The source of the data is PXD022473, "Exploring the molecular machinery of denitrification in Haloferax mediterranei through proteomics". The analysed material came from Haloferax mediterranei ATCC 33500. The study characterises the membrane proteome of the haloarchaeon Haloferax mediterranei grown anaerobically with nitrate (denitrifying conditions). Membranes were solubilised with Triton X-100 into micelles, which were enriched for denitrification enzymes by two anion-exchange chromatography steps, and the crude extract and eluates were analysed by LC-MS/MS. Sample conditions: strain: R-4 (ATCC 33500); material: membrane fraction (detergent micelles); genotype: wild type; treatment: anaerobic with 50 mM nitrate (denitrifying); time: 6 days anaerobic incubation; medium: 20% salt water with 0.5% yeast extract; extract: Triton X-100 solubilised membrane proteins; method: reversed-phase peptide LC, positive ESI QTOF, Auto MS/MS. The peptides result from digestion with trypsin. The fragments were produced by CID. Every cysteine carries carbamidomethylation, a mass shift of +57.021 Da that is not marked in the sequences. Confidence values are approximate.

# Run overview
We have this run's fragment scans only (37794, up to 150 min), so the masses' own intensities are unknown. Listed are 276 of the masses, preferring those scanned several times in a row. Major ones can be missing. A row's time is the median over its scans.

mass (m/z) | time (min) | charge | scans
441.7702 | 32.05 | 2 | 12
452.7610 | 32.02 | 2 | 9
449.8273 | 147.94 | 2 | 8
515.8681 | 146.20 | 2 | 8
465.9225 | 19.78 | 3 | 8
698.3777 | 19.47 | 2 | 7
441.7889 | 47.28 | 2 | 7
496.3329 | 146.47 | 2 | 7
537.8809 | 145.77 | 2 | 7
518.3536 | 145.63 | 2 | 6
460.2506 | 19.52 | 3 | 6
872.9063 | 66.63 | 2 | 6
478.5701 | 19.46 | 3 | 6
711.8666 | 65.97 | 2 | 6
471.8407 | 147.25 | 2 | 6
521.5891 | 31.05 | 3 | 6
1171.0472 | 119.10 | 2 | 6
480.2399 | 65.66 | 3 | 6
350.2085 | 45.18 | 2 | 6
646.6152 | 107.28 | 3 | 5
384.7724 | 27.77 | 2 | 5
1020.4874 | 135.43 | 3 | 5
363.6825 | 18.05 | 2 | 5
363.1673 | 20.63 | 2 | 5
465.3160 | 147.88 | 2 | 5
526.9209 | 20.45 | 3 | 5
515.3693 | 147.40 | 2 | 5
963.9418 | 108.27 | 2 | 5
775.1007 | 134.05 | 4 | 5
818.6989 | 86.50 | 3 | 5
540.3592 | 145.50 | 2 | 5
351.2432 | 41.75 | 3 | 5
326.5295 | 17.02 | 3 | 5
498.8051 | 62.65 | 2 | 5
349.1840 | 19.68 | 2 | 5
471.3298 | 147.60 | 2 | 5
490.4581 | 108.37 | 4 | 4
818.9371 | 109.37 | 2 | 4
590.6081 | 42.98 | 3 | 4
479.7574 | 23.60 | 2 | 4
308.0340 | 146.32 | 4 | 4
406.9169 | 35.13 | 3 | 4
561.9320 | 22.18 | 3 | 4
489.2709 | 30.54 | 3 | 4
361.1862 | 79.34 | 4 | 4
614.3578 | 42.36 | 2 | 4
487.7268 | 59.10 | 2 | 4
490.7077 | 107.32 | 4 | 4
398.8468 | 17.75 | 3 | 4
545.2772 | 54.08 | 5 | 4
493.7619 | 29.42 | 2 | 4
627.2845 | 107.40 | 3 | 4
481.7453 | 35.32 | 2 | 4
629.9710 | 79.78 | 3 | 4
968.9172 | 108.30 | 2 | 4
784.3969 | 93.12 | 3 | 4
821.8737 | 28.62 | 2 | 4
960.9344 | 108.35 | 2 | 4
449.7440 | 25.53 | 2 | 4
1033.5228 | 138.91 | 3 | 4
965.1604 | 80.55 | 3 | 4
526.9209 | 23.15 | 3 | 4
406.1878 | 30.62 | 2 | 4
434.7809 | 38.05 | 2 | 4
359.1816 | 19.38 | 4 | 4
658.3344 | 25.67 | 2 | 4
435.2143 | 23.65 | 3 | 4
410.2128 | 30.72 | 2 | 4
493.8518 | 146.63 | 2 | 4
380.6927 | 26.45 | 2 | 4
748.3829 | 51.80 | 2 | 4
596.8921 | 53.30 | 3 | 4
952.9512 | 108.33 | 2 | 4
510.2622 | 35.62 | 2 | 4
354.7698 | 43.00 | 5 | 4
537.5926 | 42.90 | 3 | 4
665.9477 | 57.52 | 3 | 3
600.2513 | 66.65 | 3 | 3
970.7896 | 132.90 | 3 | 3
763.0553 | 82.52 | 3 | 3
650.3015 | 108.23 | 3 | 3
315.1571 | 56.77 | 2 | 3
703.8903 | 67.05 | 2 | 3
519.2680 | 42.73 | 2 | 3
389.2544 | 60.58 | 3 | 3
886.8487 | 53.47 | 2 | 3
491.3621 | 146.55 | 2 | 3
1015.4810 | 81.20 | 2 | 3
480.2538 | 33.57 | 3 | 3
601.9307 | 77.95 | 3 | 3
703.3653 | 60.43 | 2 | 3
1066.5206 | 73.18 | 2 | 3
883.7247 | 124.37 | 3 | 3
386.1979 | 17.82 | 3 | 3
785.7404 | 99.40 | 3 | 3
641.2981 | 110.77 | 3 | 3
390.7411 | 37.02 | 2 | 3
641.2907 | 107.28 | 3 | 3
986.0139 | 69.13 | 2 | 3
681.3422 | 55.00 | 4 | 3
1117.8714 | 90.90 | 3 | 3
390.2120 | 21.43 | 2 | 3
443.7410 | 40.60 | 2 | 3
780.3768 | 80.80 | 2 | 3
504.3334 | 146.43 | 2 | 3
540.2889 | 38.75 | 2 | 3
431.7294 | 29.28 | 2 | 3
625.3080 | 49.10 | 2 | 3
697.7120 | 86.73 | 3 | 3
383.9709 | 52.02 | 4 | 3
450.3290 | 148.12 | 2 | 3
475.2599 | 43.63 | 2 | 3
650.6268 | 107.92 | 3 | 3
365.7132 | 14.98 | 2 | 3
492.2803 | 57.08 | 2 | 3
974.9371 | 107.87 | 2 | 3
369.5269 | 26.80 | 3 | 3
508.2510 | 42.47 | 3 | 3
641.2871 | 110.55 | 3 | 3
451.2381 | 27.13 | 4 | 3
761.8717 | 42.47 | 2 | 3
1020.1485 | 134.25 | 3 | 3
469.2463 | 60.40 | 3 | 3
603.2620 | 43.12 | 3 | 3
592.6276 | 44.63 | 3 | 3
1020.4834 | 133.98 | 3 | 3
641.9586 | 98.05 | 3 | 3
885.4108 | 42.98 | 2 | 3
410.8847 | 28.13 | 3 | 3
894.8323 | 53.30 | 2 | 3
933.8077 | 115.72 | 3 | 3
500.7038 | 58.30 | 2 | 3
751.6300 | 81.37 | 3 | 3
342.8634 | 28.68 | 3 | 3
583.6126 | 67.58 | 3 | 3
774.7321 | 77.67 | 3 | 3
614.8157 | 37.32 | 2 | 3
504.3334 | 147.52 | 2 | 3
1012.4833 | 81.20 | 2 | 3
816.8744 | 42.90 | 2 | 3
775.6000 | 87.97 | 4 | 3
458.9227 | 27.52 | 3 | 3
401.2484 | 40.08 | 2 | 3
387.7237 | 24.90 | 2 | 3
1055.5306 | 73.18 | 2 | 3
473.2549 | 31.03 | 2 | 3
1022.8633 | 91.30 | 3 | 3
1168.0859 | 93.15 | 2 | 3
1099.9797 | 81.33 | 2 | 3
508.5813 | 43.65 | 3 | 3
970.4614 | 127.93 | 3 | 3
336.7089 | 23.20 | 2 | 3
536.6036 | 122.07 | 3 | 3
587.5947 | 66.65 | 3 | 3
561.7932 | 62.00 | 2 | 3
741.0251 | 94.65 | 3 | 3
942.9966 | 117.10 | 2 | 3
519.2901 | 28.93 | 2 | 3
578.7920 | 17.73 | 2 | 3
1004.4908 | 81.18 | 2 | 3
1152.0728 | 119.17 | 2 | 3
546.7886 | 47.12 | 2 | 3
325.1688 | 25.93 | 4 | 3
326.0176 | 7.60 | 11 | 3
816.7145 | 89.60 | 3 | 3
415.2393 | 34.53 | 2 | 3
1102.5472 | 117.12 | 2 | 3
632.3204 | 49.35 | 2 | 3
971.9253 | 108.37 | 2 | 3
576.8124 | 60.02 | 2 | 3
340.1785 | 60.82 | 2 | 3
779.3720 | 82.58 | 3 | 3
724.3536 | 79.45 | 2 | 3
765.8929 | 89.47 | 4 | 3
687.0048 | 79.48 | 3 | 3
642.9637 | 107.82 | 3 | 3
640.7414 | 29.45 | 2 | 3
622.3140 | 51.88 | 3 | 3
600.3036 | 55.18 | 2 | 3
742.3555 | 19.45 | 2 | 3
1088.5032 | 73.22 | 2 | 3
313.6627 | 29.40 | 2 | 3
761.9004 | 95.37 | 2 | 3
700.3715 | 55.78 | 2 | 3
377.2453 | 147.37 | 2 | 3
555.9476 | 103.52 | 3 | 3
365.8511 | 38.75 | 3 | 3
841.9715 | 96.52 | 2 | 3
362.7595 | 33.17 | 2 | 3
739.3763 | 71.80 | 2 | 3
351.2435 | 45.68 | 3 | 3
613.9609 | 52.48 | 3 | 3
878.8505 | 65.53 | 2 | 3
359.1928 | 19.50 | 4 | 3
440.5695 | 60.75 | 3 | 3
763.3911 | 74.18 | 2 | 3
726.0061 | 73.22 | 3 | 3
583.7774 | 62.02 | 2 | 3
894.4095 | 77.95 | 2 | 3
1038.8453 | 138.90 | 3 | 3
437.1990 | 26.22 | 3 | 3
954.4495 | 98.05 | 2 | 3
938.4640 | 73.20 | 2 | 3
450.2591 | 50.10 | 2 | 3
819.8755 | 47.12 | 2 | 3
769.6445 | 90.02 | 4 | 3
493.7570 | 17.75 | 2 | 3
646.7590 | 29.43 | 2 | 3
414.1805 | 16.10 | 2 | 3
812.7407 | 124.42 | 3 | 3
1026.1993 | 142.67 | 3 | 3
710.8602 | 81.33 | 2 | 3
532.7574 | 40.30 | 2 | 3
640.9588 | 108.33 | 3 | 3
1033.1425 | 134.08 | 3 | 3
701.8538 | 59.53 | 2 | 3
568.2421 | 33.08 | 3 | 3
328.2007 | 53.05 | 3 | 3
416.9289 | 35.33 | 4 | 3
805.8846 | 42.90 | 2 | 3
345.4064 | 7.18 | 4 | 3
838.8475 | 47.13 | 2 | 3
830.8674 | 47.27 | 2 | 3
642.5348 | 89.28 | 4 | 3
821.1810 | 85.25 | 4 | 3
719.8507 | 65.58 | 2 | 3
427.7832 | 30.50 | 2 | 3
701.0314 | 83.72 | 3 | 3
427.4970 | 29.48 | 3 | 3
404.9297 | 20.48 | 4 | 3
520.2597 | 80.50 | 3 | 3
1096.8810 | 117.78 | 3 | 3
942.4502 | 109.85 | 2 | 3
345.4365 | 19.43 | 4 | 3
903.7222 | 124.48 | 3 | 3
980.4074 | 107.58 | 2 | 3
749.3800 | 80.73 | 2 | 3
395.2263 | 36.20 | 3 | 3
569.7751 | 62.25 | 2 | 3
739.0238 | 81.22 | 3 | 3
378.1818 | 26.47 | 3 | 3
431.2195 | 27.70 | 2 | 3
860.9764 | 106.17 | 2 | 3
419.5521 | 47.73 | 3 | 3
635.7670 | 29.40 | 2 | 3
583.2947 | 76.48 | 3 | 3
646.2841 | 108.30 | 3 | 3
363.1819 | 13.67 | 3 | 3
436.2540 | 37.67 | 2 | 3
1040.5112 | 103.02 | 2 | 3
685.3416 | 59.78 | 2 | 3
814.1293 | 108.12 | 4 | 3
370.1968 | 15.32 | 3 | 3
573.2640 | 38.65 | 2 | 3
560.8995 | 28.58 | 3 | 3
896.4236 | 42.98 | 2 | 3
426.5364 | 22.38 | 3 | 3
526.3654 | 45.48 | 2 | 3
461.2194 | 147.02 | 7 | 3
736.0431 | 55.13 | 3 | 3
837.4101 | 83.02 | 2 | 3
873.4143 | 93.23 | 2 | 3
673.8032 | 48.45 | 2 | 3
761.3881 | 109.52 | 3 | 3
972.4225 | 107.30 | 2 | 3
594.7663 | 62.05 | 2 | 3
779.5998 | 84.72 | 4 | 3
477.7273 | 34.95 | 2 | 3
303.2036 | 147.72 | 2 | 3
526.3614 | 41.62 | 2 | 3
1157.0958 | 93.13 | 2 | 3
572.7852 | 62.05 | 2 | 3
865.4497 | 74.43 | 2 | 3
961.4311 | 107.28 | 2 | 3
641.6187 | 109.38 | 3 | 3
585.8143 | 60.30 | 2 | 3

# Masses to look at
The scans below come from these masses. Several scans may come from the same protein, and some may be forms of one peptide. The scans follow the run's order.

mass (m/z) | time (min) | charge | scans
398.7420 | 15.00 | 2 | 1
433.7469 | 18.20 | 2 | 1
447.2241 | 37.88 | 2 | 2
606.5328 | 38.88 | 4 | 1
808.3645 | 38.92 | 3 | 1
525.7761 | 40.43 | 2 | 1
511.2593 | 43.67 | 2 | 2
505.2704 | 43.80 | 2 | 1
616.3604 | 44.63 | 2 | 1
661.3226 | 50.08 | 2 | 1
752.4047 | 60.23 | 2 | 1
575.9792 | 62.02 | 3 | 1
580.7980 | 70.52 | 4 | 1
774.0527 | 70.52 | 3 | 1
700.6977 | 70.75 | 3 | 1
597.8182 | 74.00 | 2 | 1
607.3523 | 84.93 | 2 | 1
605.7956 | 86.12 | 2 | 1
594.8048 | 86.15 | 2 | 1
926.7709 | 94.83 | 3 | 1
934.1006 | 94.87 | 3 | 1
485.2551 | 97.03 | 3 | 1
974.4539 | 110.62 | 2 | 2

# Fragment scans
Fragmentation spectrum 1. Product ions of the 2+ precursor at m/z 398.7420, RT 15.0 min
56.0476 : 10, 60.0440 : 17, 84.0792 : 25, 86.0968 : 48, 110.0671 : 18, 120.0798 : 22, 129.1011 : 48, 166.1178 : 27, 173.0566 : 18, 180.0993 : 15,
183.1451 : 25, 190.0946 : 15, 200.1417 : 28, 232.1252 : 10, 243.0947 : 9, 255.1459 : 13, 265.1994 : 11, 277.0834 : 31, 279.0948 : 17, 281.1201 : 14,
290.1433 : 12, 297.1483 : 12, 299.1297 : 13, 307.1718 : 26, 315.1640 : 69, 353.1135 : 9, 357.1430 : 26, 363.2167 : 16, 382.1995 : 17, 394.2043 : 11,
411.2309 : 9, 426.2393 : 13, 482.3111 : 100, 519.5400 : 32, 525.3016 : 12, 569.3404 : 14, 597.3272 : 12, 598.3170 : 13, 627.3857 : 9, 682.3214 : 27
Peak identities:
| m/z | ion |
|---|---|
| 482.3111 | y4 |
| 597.3272 | y5 |
| 363.2167 | y6^2 |
| 200.1417 | b2 |
| 315.1640 | b3 |
| 525.3016 | b5 |
| 255.1459 | y2-NH3 |
| 394.2043 | b4-H2O |
| 84.0792 | imm. K-NH3 |
| 86.0968 | imm. L/I |
Putative IDs: {"AKDPIPR": "90%"}
Protein: 2-oxo acid dehydrogenase (pdhA1, I3R8Q6)

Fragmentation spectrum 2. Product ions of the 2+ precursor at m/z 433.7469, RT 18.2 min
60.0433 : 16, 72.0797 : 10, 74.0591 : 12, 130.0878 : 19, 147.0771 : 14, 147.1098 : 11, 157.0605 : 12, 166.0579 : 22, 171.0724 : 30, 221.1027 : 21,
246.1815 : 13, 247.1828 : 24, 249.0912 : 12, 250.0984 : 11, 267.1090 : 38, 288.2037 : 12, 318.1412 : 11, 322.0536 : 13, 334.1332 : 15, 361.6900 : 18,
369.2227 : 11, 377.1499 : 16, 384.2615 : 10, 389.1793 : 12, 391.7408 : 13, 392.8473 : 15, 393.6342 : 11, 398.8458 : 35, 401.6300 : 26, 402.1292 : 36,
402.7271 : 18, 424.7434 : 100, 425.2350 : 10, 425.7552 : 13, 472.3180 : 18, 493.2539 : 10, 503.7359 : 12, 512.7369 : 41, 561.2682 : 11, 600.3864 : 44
Peak identities:
| m/z | ion |
|---|---|
| 288.2037 | y2 |
| 472.3180 | y4 |
| 600.3864 | y6 |
| 369.2227 | y7^2 |
| 267.1090 | b2 |
| 384.2615 | y3-NH3 |
| 377.1499 | b4-H2O |
| 561.2682 | b6-H2O |
| 424.7434 | p-H2O^2 |
| 425.2350 | p-NH3^2 |
Putative IDs: {"EHGAALIR": "98%"}
Protein: 2-oxo acid dehydrogenase (pdhA1, I3R8Q6)

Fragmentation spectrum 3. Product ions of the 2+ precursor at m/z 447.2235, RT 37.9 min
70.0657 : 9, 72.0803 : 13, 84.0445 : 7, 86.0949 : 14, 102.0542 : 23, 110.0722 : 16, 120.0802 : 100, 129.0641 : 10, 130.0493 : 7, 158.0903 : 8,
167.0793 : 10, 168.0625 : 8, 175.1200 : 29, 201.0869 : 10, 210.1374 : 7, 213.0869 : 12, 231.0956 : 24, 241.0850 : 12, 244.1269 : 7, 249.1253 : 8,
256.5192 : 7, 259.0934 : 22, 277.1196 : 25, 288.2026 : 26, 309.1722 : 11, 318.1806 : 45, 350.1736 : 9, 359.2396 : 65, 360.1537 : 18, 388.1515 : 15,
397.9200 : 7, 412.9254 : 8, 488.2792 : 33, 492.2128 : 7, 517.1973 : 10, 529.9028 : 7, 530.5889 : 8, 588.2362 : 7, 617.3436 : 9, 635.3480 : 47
Peak identities:
| m/z | ion |
|---|---|
| 175.1200 | y1 |
| 288.2026 | y2 |
| 359.2396 | y3 |
| 488.2792 | y4 |
| 635.3480 | y5 |
| 318.1806 | y5^2 |
| 259.0934 | b2 |
| 158.0903 | y1-NH3 |
| 617.3436 | y5-H2O |
| 309.1722 | y5-H2O^2 |
| 241.0850 | b2-H2O |
| 388.1515 | b3-H2O |
| 517.1973 | b4-H2O |
| 588.2362 | b5-H2O |
| 102.0542 | a1 |
| 231.0956 | a2 |
| 201.0869 | EA internal |
| 249.1253 | EF-CO internal |
| 277.1196 | EF internal |
| 84.0445 | imm. E-H2O |
| 86.0949 | imm. L/I |
| 120.0802 | imm. F |
Putative IDs: {"EEFEALR": "99%"}
Protein: 2-oxo acid dehydrogenase (pdhA1, I3R8Q6)

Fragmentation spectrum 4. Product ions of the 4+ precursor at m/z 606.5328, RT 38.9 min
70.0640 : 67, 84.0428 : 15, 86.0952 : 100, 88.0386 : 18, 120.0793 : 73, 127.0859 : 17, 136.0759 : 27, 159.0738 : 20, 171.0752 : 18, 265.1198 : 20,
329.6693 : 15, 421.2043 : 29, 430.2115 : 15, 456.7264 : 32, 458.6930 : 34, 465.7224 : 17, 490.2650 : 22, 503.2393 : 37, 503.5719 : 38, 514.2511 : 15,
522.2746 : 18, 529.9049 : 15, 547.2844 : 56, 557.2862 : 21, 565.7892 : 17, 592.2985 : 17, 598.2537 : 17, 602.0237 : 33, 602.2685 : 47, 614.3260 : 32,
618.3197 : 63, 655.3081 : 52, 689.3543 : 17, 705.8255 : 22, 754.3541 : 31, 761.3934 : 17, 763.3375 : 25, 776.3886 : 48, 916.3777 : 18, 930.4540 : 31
Peak identities:
| m/z | ion |
|---|---|
| 655.3081 | y10^2 |
| 705.8255 | y11^2 |
| 754.3541 | y12^2 |
| 503.2393 | y12^3 |
| 916.3777 | b9 |
| 458.6930 | b9^2 |
| 602.0237 | p-H2O^4 |
| 602.2685 | p-NH3^4 |
| 70.0640 | imm. P |
| 88.0386 | imm. D |
| 120.0793 | imm. F |
| 136.0759 | imm. Y |
| 503.5719 | y12^3 iso1 |
Putative IDs: {"FGAHTTADDPTVYRDDEEVER": "60%"}
Protein: 2-oxo acid dehydrogenase (pdhA1, I3R8Q6), if the peptide is right
Probable second peptide in the scan: DKLDSAQTAISAAGGANTK (3+), giving y5 490.2650, y6 547.2844, y7 618.3197, y8 689.3543, y9 776.3886, b9 930.4540

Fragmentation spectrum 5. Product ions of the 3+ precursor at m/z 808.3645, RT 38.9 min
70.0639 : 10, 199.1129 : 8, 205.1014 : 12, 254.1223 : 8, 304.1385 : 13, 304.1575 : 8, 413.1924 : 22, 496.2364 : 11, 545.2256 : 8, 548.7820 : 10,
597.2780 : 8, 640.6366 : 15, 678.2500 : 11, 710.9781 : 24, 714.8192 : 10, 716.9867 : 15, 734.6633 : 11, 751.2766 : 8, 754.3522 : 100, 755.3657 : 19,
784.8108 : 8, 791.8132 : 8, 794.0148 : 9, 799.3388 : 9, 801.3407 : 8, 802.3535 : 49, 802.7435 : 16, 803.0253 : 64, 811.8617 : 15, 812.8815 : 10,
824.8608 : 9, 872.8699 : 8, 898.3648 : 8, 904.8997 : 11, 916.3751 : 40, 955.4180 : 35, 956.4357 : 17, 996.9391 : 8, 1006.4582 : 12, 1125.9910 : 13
Peak identities:
| m/z | ion |
|---|---|
| 304.1575 | y2 |
| 754.3522 | y12^2 |
| 811.8617 | y13^2 |
| 904.8997 | y15^2 |
| 955.4180 | y16^2 |
| 413.1924 | b4 |
| 801.3407 | b8 |
| 916.3751 | b9 |
| 996.9391 | y17-H2O^2 |
| 496.2364 | b5-H2O |
| 597.2780 | b6-H2O |
| 898.3648 | b9-H2O |
| 872.8699 | b16-H2O^2 |
| 802.3535 | p-H2O^3 |
| 70.0639 | imm. P |
Putative IDs: {"FGAHTTADDPTVYRDDEEVER": "90%"}
Protein: 2-oxo acid dehydrogenase (pdhA1, I3R8Q6)

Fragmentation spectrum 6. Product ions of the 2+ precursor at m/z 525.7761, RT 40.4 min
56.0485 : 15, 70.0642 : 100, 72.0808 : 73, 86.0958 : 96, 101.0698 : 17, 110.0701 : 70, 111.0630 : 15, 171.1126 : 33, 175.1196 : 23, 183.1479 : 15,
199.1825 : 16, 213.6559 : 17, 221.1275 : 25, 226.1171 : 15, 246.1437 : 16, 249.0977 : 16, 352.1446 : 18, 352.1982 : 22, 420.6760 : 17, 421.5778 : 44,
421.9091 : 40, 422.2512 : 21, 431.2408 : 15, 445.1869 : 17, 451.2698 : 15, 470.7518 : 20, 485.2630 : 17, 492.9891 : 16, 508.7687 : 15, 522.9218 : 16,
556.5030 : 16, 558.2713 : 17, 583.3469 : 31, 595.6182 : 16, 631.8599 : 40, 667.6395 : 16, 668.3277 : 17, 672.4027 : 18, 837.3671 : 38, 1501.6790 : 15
Peak identities: none
Putative IDs: none found

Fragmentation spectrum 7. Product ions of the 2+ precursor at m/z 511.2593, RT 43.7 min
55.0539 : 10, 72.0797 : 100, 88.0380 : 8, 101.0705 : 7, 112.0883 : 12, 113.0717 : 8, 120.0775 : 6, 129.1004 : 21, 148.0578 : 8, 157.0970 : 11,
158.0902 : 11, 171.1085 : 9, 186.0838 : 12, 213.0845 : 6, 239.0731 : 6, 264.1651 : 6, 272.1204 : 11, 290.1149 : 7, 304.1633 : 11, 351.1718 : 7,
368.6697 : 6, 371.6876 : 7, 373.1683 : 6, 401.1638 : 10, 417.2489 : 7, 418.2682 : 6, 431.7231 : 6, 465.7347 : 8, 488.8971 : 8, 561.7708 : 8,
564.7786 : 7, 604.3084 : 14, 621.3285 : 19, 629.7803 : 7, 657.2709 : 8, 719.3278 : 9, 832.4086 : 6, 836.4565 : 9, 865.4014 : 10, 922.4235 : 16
Peak identities:
| m/z | ion |
|---|---|
| 148.0578 | y1 |
| 304.1633 | y2 |
| 417.2489 | y3 |
| 621.3285 | y5 |
| 865.4014 | y7 |
| 922.4235 | y8 |
| 157.0970 | b2 |
| 272.1204 | b3 |
| 401.1638 | b4 |
| 604.3084 | y5-NH3 |
| 129.1004 | a2 |
| 373.1683 | a4 |
| 72.0797 | imm. V |
| 88.0380 | imm. D |
Putative IDs: {"VGDEGFLRE": "90%"}
Protein: 2-oxo acid dehydrogenase (pdhA1, I3R8Q6)

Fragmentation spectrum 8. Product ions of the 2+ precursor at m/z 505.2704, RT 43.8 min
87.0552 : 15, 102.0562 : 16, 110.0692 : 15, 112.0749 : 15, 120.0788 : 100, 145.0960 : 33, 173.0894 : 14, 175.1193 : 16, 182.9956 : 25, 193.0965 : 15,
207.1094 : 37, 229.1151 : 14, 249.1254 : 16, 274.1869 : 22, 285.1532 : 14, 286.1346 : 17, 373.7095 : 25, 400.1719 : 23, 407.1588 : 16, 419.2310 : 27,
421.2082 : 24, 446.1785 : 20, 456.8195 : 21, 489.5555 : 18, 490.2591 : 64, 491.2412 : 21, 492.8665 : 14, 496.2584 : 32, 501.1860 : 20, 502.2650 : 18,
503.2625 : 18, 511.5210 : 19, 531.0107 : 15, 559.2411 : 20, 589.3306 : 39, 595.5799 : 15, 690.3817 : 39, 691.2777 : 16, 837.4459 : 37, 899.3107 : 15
Peak identities:
| m/z | ion |
|---|---|
| 175.1193 | y1 |
| 274.1869 | y2 |
| 490.2591 | y4 |
| 589.3306 | y5 |
| 690.3817 | y6 |
| 837.4459 | y7 |
| 419.2310 | y7^2 |
| 173.0894 | b2 |
| 421.2082 | b4 |
| 502.2650 | b5-H2O |
| 145.0960 | a2 |
| 496.2584 | p-H2O^2 |
| 249.1254 | TF internal |
| 120.0788 | imm. F |
Putative IDs: {"ATFTVTDVR": "99%"}
Protein: ABC transporter permease (lolC, I3R6Q2)

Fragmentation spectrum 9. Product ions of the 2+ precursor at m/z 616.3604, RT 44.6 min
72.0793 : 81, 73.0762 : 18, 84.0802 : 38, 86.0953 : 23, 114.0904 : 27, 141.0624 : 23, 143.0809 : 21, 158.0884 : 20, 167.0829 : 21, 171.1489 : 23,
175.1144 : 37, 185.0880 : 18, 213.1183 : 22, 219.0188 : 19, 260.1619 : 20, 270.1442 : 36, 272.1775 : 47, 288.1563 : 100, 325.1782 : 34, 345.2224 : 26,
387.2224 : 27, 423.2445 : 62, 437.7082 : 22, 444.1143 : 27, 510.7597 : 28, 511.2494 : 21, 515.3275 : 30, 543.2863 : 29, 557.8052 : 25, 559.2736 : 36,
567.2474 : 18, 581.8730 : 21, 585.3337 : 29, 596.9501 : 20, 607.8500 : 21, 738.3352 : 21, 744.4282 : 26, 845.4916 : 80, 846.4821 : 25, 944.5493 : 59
Peak identities:
| m/z | ion |
|---|---|
| 345.2224 | y3 |
| 515.3275 | y5 |
| 744.4282 | y7 |
| 845.4916 | y8 |
| 423.2445 | y8^2 |
| 944.5493 | y9 |
| 288.1563 | b3 |
| 387.2224 | b4 |
| 270.1442 | b3-H2O |
| 260.1619 | a3 |
| 72.0793 | imm. V |
| 86.0953 | imm. L/I |
Putative IDs: {"TSVVTQTGLAVR": "90%"}
Protein: ABC transporter permease (lolC, I3R6Q2)

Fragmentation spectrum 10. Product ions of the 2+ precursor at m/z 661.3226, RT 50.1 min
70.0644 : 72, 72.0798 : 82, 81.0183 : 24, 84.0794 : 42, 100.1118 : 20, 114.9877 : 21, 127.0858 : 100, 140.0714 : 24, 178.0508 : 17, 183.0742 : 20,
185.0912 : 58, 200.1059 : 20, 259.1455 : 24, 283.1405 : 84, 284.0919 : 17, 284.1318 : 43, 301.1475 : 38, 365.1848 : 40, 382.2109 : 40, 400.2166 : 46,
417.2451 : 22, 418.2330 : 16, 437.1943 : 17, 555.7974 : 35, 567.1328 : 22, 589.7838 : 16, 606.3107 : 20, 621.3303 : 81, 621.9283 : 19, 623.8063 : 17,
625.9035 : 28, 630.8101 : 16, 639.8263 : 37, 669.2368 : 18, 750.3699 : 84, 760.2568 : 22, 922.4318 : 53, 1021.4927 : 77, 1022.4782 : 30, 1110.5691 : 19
Peak identities:
| m/z | ion |
|---|---|
| 417.2451 | y3 |
| 621.3303 | y5 |
| 750.3699 | y6 |
| 922.4318 | y8 |
| 1021.4927 | y9 |
| 301.1475 | b2 |
| 400.2166 | b3 |
| 283.1405 | b2-H2O |
| 382.2109 | b3-H2O |
| 72.0798 | imm. V |
| 84.0794 | imm. K-NH3 |
Putative IDs: {"(+43.01)-EKVGDEGFLRE": "45%", "EK(+43.01)VGDEGFLRE": "45%"}
The site of the modification is ambiguous.
Protein: 2-oxo acid dehydrogenase (pdhA1, I3R8Q6)

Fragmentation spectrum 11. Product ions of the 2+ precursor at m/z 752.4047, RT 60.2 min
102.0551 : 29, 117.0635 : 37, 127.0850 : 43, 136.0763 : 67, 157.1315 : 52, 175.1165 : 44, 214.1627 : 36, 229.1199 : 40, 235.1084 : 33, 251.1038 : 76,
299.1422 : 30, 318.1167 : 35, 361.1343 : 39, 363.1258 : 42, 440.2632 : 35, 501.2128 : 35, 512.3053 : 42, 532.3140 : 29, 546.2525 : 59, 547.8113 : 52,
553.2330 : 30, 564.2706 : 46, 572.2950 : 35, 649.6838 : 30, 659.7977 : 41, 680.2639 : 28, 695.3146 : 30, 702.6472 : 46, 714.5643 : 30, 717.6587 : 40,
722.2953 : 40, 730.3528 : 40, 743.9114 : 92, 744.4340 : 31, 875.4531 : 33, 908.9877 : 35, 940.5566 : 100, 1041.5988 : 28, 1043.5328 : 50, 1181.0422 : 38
Peak identities:
| m/z | ion |
|---|---|
| 175.1165 | y1 |
| 744.4340 | y6 |
| 940.5566 | y8 |
| 1041.5988 | y9 |
| 229.1199 | b2 |
| 564.2706 | b5 |
| 512.3053 | y9-H2O^2 |
| 547.8113 | y10-H2O^2 |
| 546.2525 | b5-H2O |
| 743.9114 | p-NH3^2 |
| 136.0763 | imm. Y |
Putative IDs: {"IDYATPVQTQLVR": "65%"}
Protein: ABC transporter permease (lolC, I3R6Q2), if the peptide is right

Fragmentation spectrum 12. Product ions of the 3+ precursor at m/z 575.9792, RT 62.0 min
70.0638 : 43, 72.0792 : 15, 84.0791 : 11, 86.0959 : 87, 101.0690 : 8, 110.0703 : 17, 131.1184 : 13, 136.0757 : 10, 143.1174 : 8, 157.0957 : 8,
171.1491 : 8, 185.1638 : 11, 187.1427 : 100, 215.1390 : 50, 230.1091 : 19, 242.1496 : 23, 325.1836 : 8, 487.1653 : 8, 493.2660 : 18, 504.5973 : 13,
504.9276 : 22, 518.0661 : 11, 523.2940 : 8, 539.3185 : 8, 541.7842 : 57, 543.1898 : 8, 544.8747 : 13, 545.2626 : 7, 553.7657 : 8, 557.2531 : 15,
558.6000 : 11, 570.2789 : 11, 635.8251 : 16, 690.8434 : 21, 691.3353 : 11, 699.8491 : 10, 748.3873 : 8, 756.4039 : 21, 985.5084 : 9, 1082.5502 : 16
Peak identities:
| m/z | ion |
|---|---|
| 985.5084 | y8 |
| 493.2660 | y8^2 |
| 1082.5502 | y9 |
| 541.7842 | y9^2 |
| 635.8251 | y11^2 |
| 699.8491 | y12^2 |
| 756.4039 | y13^2 |
| 504.5973 | y13^3 |
| 215.1390 | b2 |
| 690.8434 | y12-H2O^2 |
| 691.3353 | y12-NH3^2 |
| 539.3185 | b5-H2O |
| 187.1427 | a2 |
| 242.1496 | LQ internal |
| 70.0638 | imm. P |
| 86.0959 | imm. L/I |
| 110.0703 | imm. H |
| 504.9276 | y13^3 iso1 |
Putative IDs: {"TLLQTSPPSQFHLEK": "90%"}
Protein: Hydrolase ( hydroxyacylglutathione hydrolase) (gloB, I3R643)

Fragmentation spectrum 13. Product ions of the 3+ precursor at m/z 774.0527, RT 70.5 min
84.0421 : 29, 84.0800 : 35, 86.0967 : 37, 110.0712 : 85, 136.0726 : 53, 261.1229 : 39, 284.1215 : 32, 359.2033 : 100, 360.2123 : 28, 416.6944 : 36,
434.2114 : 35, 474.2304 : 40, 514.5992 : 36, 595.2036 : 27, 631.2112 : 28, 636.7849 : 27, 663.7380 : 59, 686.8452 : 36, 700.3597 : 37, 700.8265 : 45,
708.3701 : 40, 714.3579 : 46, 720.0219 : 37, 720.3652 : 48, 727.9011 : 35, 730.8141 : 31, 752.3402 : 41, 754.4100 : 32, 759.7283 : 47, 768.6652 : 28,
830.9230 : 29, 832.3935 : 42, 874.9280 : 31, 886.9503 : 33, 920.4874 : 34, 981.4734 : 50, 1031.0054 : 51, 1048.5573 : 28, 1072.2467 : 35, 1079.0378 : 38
Peak identities:
| m/z | ion |
|---|---|
| 359.2033 | y3 |
| 474.2304 | y4 |
| 920.4874 | y8 |
| 1048.5573 | y10 |
| 886.9503 | y16^2 |
| 1079.0378 | y20^2 |
| 261.1229 | b2 |
| 700.8265 | b13^2 |
| 981.4734 | b18^2 |
| 284.1215 | PDA internal |
| 86.0967 | imm. L/I |
| 110.0712 | imm. H |
Putative IDs: {"YPDATLMTHEIGAPHLVDPSR": "90%"}
Protein: Hydrolase ( hydroxyacylglutathione hydrolase) (gloB, I3R643)

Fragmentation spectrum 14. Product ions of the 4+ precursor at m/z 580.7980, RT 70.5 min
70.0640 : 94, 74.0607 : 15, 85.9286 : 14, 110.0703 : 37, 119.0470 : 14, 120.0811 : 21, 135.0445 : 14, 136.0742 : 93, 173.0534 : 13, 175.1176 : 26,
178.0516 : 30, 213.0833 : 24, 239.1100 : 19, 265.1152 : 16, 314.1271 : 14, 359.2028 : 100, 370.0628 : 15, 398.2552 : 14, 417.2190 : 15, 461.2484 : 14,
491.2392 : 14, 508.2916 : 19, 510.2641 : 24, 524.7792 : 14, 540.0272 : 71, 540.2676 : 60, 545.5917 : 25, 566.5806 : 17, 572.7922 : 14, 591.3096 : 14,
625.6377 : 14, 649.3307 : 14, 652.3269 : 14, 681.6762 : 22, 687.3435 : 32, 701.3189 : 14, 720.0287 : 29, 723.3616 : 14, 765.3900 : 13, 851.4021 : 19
Peak identities:
| m/z | ion |
|---|---|
| 175.1176 | y1 |
| 359.2028 | y3 |
| 524.7792 | y10^2 |
| 510.2641 | y14^3 |
| 687.3435 | y19^3 |
| 545.5917 | b15^3 |
| 70.0640 | imm. P |
| 74.0607 | imm. T |
| 110.0703 | imm. H |
| 136.0742 | imm. Y |
Putative IDs: {"YPDATLMTHEIGAPHLVDPSR": "85%"}
Protein: Hydrolase ( hydroxyacylglutathione hydrolase) (gloB, I3R643)

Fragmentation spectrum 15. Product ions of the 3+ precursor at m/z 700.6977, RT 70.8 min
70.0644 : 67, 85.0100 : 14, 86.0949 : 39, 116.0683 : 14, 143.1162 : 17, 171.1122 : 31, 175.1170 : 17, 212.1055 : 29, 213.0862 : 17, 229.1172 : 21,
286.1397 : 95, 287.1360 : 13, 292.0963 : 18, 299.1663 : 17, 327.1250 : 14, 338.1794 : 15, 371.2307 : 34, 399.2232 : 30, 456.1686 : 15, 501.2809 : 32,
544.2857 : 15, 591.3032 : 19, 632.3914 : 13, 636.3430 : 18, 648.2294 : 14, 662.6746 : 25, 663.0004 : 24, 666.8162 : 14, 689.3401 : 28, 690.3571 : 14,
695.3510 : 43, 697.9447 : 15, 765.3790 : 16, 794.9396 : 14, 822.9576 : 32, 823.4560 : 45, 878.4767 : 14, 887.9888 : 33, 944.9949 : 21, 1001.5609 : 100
Peak identities:
| m/z | ion |
|---|---|
| 175.1170 | y1 |
| 338.1794 | y2 |
| 636.3430 | y5 |
| 765.3790 | y6 |
| 878.4767 | y7 |
| 822.9576 | y14^2 |
| 944.9949 | y16^2 |
| 662.6746 | y17^3 |
| 212.1055 | b2 |
| 327.1250 | b3 |
| 456.1686 | b4 |
| 70.0644 | imm. P |
| 86.0949 | imm. L/I |
| 823.4560 | y14^2 iso1 |
Putative IDs: {"NPDEGELRPTLIEAVQYR": "90%"}
Protein: 2-oxo acid dehydrogenase (pdhA1, I3R8Q6)
Probable second peptide in the scan: VADLPLTVESVTR (2+), giving b2 171.1122, b3 286.1397, b4 399.2232, y5 591.3032, y9 1001.5609

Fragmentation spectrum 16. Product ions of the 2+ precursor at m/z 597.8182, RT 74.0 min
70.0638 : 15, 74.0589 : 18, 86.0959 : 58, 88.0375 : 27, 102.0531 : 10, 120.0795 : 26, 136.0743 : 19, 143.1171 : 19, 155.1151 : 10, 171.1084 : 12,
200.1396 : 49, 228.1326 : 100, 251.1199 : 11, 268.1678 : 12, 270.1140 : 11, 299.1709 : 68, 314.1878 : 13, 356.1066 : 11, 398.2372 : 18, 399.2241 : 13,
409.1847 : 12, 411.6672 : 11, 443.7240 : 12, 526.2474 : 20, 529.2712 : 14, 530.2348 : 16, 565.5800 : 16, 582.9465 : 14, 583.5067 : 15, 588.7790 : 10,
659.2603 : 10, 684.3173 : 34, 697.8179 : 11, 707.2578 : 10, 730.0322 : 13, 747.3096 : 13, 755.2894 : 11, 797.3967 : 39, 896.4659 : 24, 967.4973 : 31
Peak identities:
| m/z | ion |
|---|---|
| 526.2474 | y4 |
| 684.3173 | y6 |
| 797.3967 | y7 |
| 896.4659 | y8 |
| 967.4973 | y9 |
| 228.1326 | b2 |
| 299.1709 | b3 |
| 398.2372 | b4 |
| 200.1396 | a2 |
| 86.0959 | imm. L/I |
| 136.0743 | imm. Y |
Putative IDs: {"NLAVLSAMGYR": "99%"}
Protein: ABC transporter permease (lolC, I3R6Q2)

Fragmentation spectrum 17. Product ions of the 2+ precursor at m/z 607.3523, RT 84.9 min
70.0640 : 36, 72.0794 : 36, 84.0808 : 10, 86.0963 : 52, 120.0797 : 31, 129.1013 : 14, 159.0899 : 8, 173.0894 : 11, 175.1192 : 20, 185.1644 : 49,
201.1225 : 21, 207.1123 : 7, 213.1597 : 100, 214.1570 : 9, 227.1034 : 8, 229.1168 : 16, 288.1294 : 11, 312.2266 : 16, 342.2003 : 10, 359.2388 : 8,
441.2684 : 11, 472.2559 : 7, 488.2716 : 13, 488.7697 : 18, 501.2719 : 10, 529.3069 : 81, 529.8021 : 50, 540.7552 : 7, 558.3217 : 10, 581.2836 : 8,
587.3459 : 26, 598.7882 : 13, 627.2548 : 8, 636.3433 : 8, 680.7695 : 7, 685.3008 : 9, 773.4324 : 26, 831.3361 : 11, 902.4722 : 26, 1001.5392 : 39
Peak identities:
| m/z | ion |
|---|---|
| 175.1192 | y1 |
| 359.2388 | y3 |
| 587.3459 | y5 |
| 773.4324 | y6 |
| 902.4722 | y7 |
| 1001.5392 | y8 |
| 501.2719 | y8^2 |
| 213.1597 | b2 |
| 312.2266 | b3 |
| 441.2684 | b4 |
| 185.1644 | a2 |
| 201.1225 | VE-CO internal |
| 229.1168 | VE internal |
| 342.2003 | LVE internal |
| 72.0794 | imm. V |
| 86.0963 | imm. L/I |
| 159.0899 | imm. W |
Putative IDs: {"VLVEWVEAIR": "99%"}
Protein: Hydrolase ( hydroxyacylglutathione hydrolase) (gloB, I3R643)

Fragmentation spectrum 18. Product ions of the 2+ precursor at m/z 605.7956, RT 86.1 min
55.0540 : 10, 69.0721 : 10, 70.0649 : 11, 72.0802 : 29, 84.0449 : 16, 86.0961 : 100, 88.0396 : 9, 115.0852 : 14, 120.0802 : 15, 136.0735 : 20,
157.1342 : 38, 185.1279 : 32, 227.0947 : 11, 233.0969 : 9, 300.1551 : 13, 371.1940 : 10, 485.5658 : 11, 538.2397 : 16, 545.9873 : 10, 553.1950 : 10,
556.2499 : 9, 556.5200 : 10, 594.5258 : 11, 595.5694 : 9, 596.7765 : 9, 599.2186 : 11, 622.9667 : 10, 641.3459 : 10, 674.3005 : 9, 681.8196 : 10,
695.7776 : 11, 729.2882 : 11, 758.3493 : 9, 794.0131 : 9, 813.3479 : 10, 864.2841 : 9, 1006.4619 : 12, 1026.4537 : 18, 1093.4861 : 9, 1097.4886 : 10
Peak identities:
| m/z | ion |
|---|---|
| 1026.4537 | y9 |
| 1097.4886 | y10 |
| 185.1279 | b2 |
| 300.1551 | b3 |
| 371.1940 | b4 |
| 1006.4619 | b9 |
| 1093.4861 | b10 |
| 157.1342 | a2 |
| 596.7765 | p-H2O^2 |
| 72.0802 | imm. V |
| 84.0449 | imm. E-H2O |
| 86.0961 | imm. L/I |
| 88.0396 | imm. D |
Putative IDs: {"IADALEELESV with a sodium ion in place of a proton (+21.982 Da) (unlocalised)": "90%"}
Protein: Preprotein translocase subunit TatA (HFX_0693, I3R2F6)

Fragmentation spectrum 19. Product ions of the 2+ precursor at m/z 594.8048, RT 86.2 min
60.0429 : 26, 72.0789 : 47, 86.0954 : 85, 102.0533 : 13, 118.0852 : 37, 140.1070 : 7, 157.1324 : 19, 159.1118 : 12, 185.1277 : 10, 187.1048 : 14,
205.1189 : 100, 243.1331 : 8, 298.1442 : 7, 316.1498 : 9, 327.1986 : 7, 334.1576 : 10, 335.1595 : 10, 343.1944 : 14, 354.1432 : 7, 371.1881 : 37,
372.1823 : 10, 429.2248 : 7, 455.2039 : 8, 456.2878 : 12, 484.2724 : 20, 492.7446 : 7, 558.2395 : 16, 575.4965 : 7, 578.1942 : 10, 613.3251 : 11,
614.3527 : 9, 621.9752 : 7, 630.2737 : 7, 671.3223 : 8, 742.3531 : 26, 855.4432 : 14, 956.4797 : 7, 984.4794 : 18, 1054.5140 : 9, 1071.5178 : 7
Compared with scan 18, the neutral mass is about 21.98 Da lighter. Shared peaks include scan 18's b2 and b4. Shifted by that mass: scan 18's b9 to 984.4794, b10 to 1071.5178.
Peak identities:
| m/z | ion |
|---|---|
| 118.0852 | y1 |
| 205.1189 | y2 |
| 334.1576 | y3 |
| 185.1277 | b2 |
| 371.1881 | b4 |
| 484.2724 | b5 |
| 613.3251 | b6 |
| 742.3531 | b7 |
| 855.4432 | b8 |
| 984.4794 | b9 |
| 1071.5178 | b10 |
| 187.1048 | y2-H2O |
| 316.1498 | y3-H2O |
| 429.2248 | y4-H2O |
| 157.1324 | a2 |
| 343.1944 | a4 |
| 956.4797 | a9 |
| 243.1331 | LE internal |
| 60.0429 | imm. S |
| 72.0789 | imm. V |
| 86.0954 | imm. L/I |
| 102.0533 | imm. E |
Putative IDs: {"IADALEELESV": "99%"}
Protein: Preprotein translocase subunit TatA (HFX_0693, I3R2F6)

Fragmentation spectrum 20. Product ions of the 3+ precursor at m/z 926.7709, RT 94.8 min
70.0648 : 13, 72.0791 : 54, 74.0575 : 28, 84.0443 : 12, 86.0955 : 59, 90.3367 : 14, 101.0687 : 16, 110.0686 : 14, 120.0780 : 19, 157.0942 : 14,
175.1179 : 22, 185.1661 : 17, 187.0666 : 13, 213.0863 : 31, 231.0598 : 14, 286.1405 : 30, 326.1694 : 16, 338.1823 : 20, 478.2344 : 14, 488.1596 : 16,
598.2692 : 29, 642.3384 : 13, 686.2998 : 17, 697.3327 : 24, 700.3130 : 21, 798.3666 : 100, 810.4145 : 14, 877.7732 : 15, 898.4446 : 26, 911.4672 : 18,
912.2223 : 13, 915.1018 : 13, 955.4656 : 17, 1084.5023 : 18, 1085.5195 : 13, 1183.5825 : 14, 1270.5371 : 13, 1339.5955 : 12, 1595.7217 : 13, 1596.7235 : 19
Peak identities:
| m/z | ion |
|---|---|
| 175.1179 | y1 |
| 338.1823 | y2 |
| 598.2692 | y4 |
| 697.3327 | y5 |
| 810.4145 | y6 |
| 911.4672 | y7 |
| 1270.5371 | y10 |
| 1595.7217 | y13 |
| 798.3666 | y13^2 |
| 700.3130 | b7 |
| 898.4446 | b9 |
| 955.4656 | b10 |
| 1084.5023 | b11 |
| 1183.5825 | b12 |
| 185.1661 | a2 |
| 213.0863 | PD internal |
| 231.0598 | DD internal |
| 286.1405 | VGE internal |
| 326.1694 | EVP internal |
| 70.0648 | imm. P |
| 72.0791 | imm. V |
| 84.0443 | imm. E-H2O |
| 86.0955 | imm. L/I |
| 1596.7235 | y13 iso1 |
Putative IDs: {"VLDEDGAVVGEVPDIDDETLVEMYR": "99%"}
Protein: 2-oxo acid dehydrogenase (pdhA1, I3R8Q6)

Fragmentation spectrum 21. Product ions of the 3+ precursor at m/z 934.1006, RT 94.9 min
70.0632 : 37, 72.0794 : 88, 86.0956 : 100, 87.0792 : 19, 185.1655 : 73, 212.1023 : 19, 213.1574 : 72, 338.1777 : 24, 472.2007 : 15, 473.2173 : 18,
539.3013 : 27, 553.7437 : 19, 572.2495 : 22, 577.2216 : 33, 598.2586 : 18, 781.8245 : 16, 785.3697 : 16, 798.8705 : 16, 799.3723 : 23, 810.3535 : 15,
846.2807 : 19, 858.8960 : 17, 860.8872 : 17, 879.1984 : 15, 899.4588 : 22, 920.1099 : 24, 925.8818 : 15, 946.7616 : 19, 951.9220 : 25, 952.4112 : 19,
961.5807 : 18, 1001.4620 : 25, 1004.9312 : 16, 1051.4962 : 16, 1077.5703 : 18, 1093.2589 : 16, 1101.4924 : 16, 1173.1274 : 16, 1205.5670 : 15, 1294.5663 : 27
Peak identities:
| m/z | ion |
|---|---|
| 338.1777 | y2 |
| 598.2586 | y4 |
| 951.9220 | y16^2 |
| 1001.4620 | y17^2 |
| 1294.5663 | y23^2 |
| 213.1574 | b2 |
| 572.2495 | b5 |
| 799.3723 | b8 |
| 1205.5670 | b12 |
| 185.1655 | a2 |
| 70.0632 | imm. P |
| 72.0794 | imm. V |
| 86.0956 | imm. L/I |
Putative IDs: {"VLDEDGAVVGEVPDIDDETLVEMYR and a sodium ion in place of a proton (+21.982 Da), position not fixed by the fragments": "40%"}
Protein: 2-oxo acid dehydrogenase (pdhA1, I3R8Q6), if the peptide is right

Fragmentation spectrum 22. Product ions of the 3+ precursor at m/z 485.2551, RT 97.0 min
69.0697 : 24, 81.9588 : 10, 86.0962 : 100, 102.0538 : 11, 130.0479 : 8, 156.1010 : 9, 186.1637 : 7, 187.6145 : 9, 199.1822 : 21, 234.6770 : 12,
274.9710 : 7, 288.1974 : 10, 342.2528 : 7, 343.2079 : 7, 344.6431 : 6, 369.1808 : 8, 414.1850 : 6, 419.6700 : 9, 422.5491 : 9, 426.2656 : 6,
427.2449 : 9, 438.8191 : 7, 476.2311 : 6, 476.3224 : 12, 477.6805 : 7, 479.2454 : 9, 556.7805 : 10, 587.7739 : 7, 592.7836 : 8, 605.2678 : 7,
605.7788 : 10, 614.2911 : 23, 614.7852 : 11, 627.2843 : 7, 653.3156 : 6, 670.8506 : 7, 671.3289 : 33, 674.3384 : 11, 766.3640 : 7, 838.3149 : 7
Peak identities: none
Putative IDs: none found

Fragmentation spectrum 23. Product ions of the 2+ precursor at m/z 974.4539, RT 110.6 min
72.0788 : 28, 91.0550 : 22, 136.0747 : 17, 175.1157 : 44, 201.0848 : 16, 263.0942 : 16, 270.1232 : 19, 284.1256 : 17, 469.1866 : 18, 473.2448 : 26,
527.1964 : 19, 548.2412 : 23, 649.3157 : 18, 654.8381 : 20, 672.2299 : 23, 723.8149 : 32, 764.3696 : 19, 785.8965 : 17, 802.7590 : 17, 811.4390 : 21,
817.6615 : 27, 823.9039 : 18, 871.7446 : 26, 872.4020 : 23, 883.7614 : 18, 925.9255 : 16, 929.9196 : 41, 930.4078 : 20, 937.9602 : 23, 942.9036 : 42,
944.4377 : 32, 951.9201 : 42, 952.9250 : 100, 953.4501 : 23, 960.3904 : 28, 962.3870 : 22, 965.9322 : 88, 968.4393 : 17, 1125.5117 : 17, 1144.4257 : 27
Peak identities: none
Putative IDs: no peptide assigned

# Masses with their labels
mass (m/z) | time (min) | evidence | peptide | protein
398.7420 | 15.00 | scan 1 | AKDPIPR | pdhA1
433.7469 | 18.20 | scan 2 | EHGAALIR | pdhA1
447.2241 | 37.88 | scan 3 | EEFEALR | pdhA1
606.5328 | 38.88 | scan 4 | FGAHTTADDPTVYRDDEEVER (uncertain) | pdhA1, if the peptide is right
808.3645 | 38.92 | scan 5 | FGAHTTADDPTVYRDDEEVER | pdhA1
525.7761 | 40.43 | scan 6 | unassigned | -
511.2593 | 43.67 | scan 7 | VGDEGFLRE | pdhA1
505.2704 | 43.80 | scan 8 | ATFTVTDVR | lolC
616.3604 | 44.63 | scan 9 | TSVVTQTGLAVR | lolC
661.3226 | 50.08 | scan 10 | (+43.01)-EKVGDEGFLRE (site uncertain) | pdhA1
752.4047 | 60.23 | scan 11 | IDYATPVQTQLVR (uncertain) | lolC, if the peptide is right
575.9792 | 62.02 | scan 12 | TLLQTSPPSQFHLEK | gloB
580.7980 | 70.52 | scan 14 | YPDATLMTHEIGAPHLVDPSR | gloB
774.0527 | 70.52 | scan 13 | YPDATLMTHEIGAPHLVDPSR | gloB
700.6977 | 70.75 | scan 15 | NPDEGELRPTLIEAVQYR | pdhA1
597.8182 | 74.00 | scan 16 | NLAVLSAMGYR | lolC
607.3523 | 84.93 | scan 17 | VLVEWVEAIR | gloB
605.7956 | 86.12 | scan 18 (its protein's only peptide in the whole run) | IADALEELESV and a sodium ion in place of a proton (+21.982 Da), position not fixed by the fragments | Preprotein translocase subunit TatA (I3R2F6) (rests on one peptide)
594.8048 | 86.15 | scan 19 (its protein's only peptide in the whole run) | IADALEELESV | Preprotein translocase subunit TatA (I3R2F6) (rests on one peptide)
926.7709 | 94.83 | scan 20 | VLDEDGAVVGEVPDIDDETLVEMYR | pdhA1
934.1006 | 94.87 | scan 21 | VLDEDGAVVGEVPDIDDETLVEMYR, carrying a sodium ion in place of a proton (+21.982 Da) at an undetermined site (only a guess) | pdhA1, if the peptide is right
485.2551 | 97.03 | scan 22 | unassigned | -
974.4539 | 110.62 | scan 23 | unassigned | -

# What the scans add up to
- Scans 1, 2, 3, 5, 7, 10, 15 and 20: 8 peptides of 2-oxo acid dehydrogenase (pdhA1, I3R8Q6). These scans cover residues 14-38, 91-98, 242-280, 283-289 and 351-368 of its 368 residues. Scans 4 and 21 may belong here too.
- Scans 8, 9 and 16: 3 peptides of ABC transporter permease (lolC, I3R6Q2). These scans cover residues 199-207, 263-274 and 315-325 of its 413 residues. Scan 11 may belong here too.
- Scans 12, 13, 14 and 17: 3 peptides of Hydrolase ( hydroxyacylglutathione hydrolase) (gloB, I3R643). These scans cover residues 88-108, 189-203 and 240-249 of its 302 residues.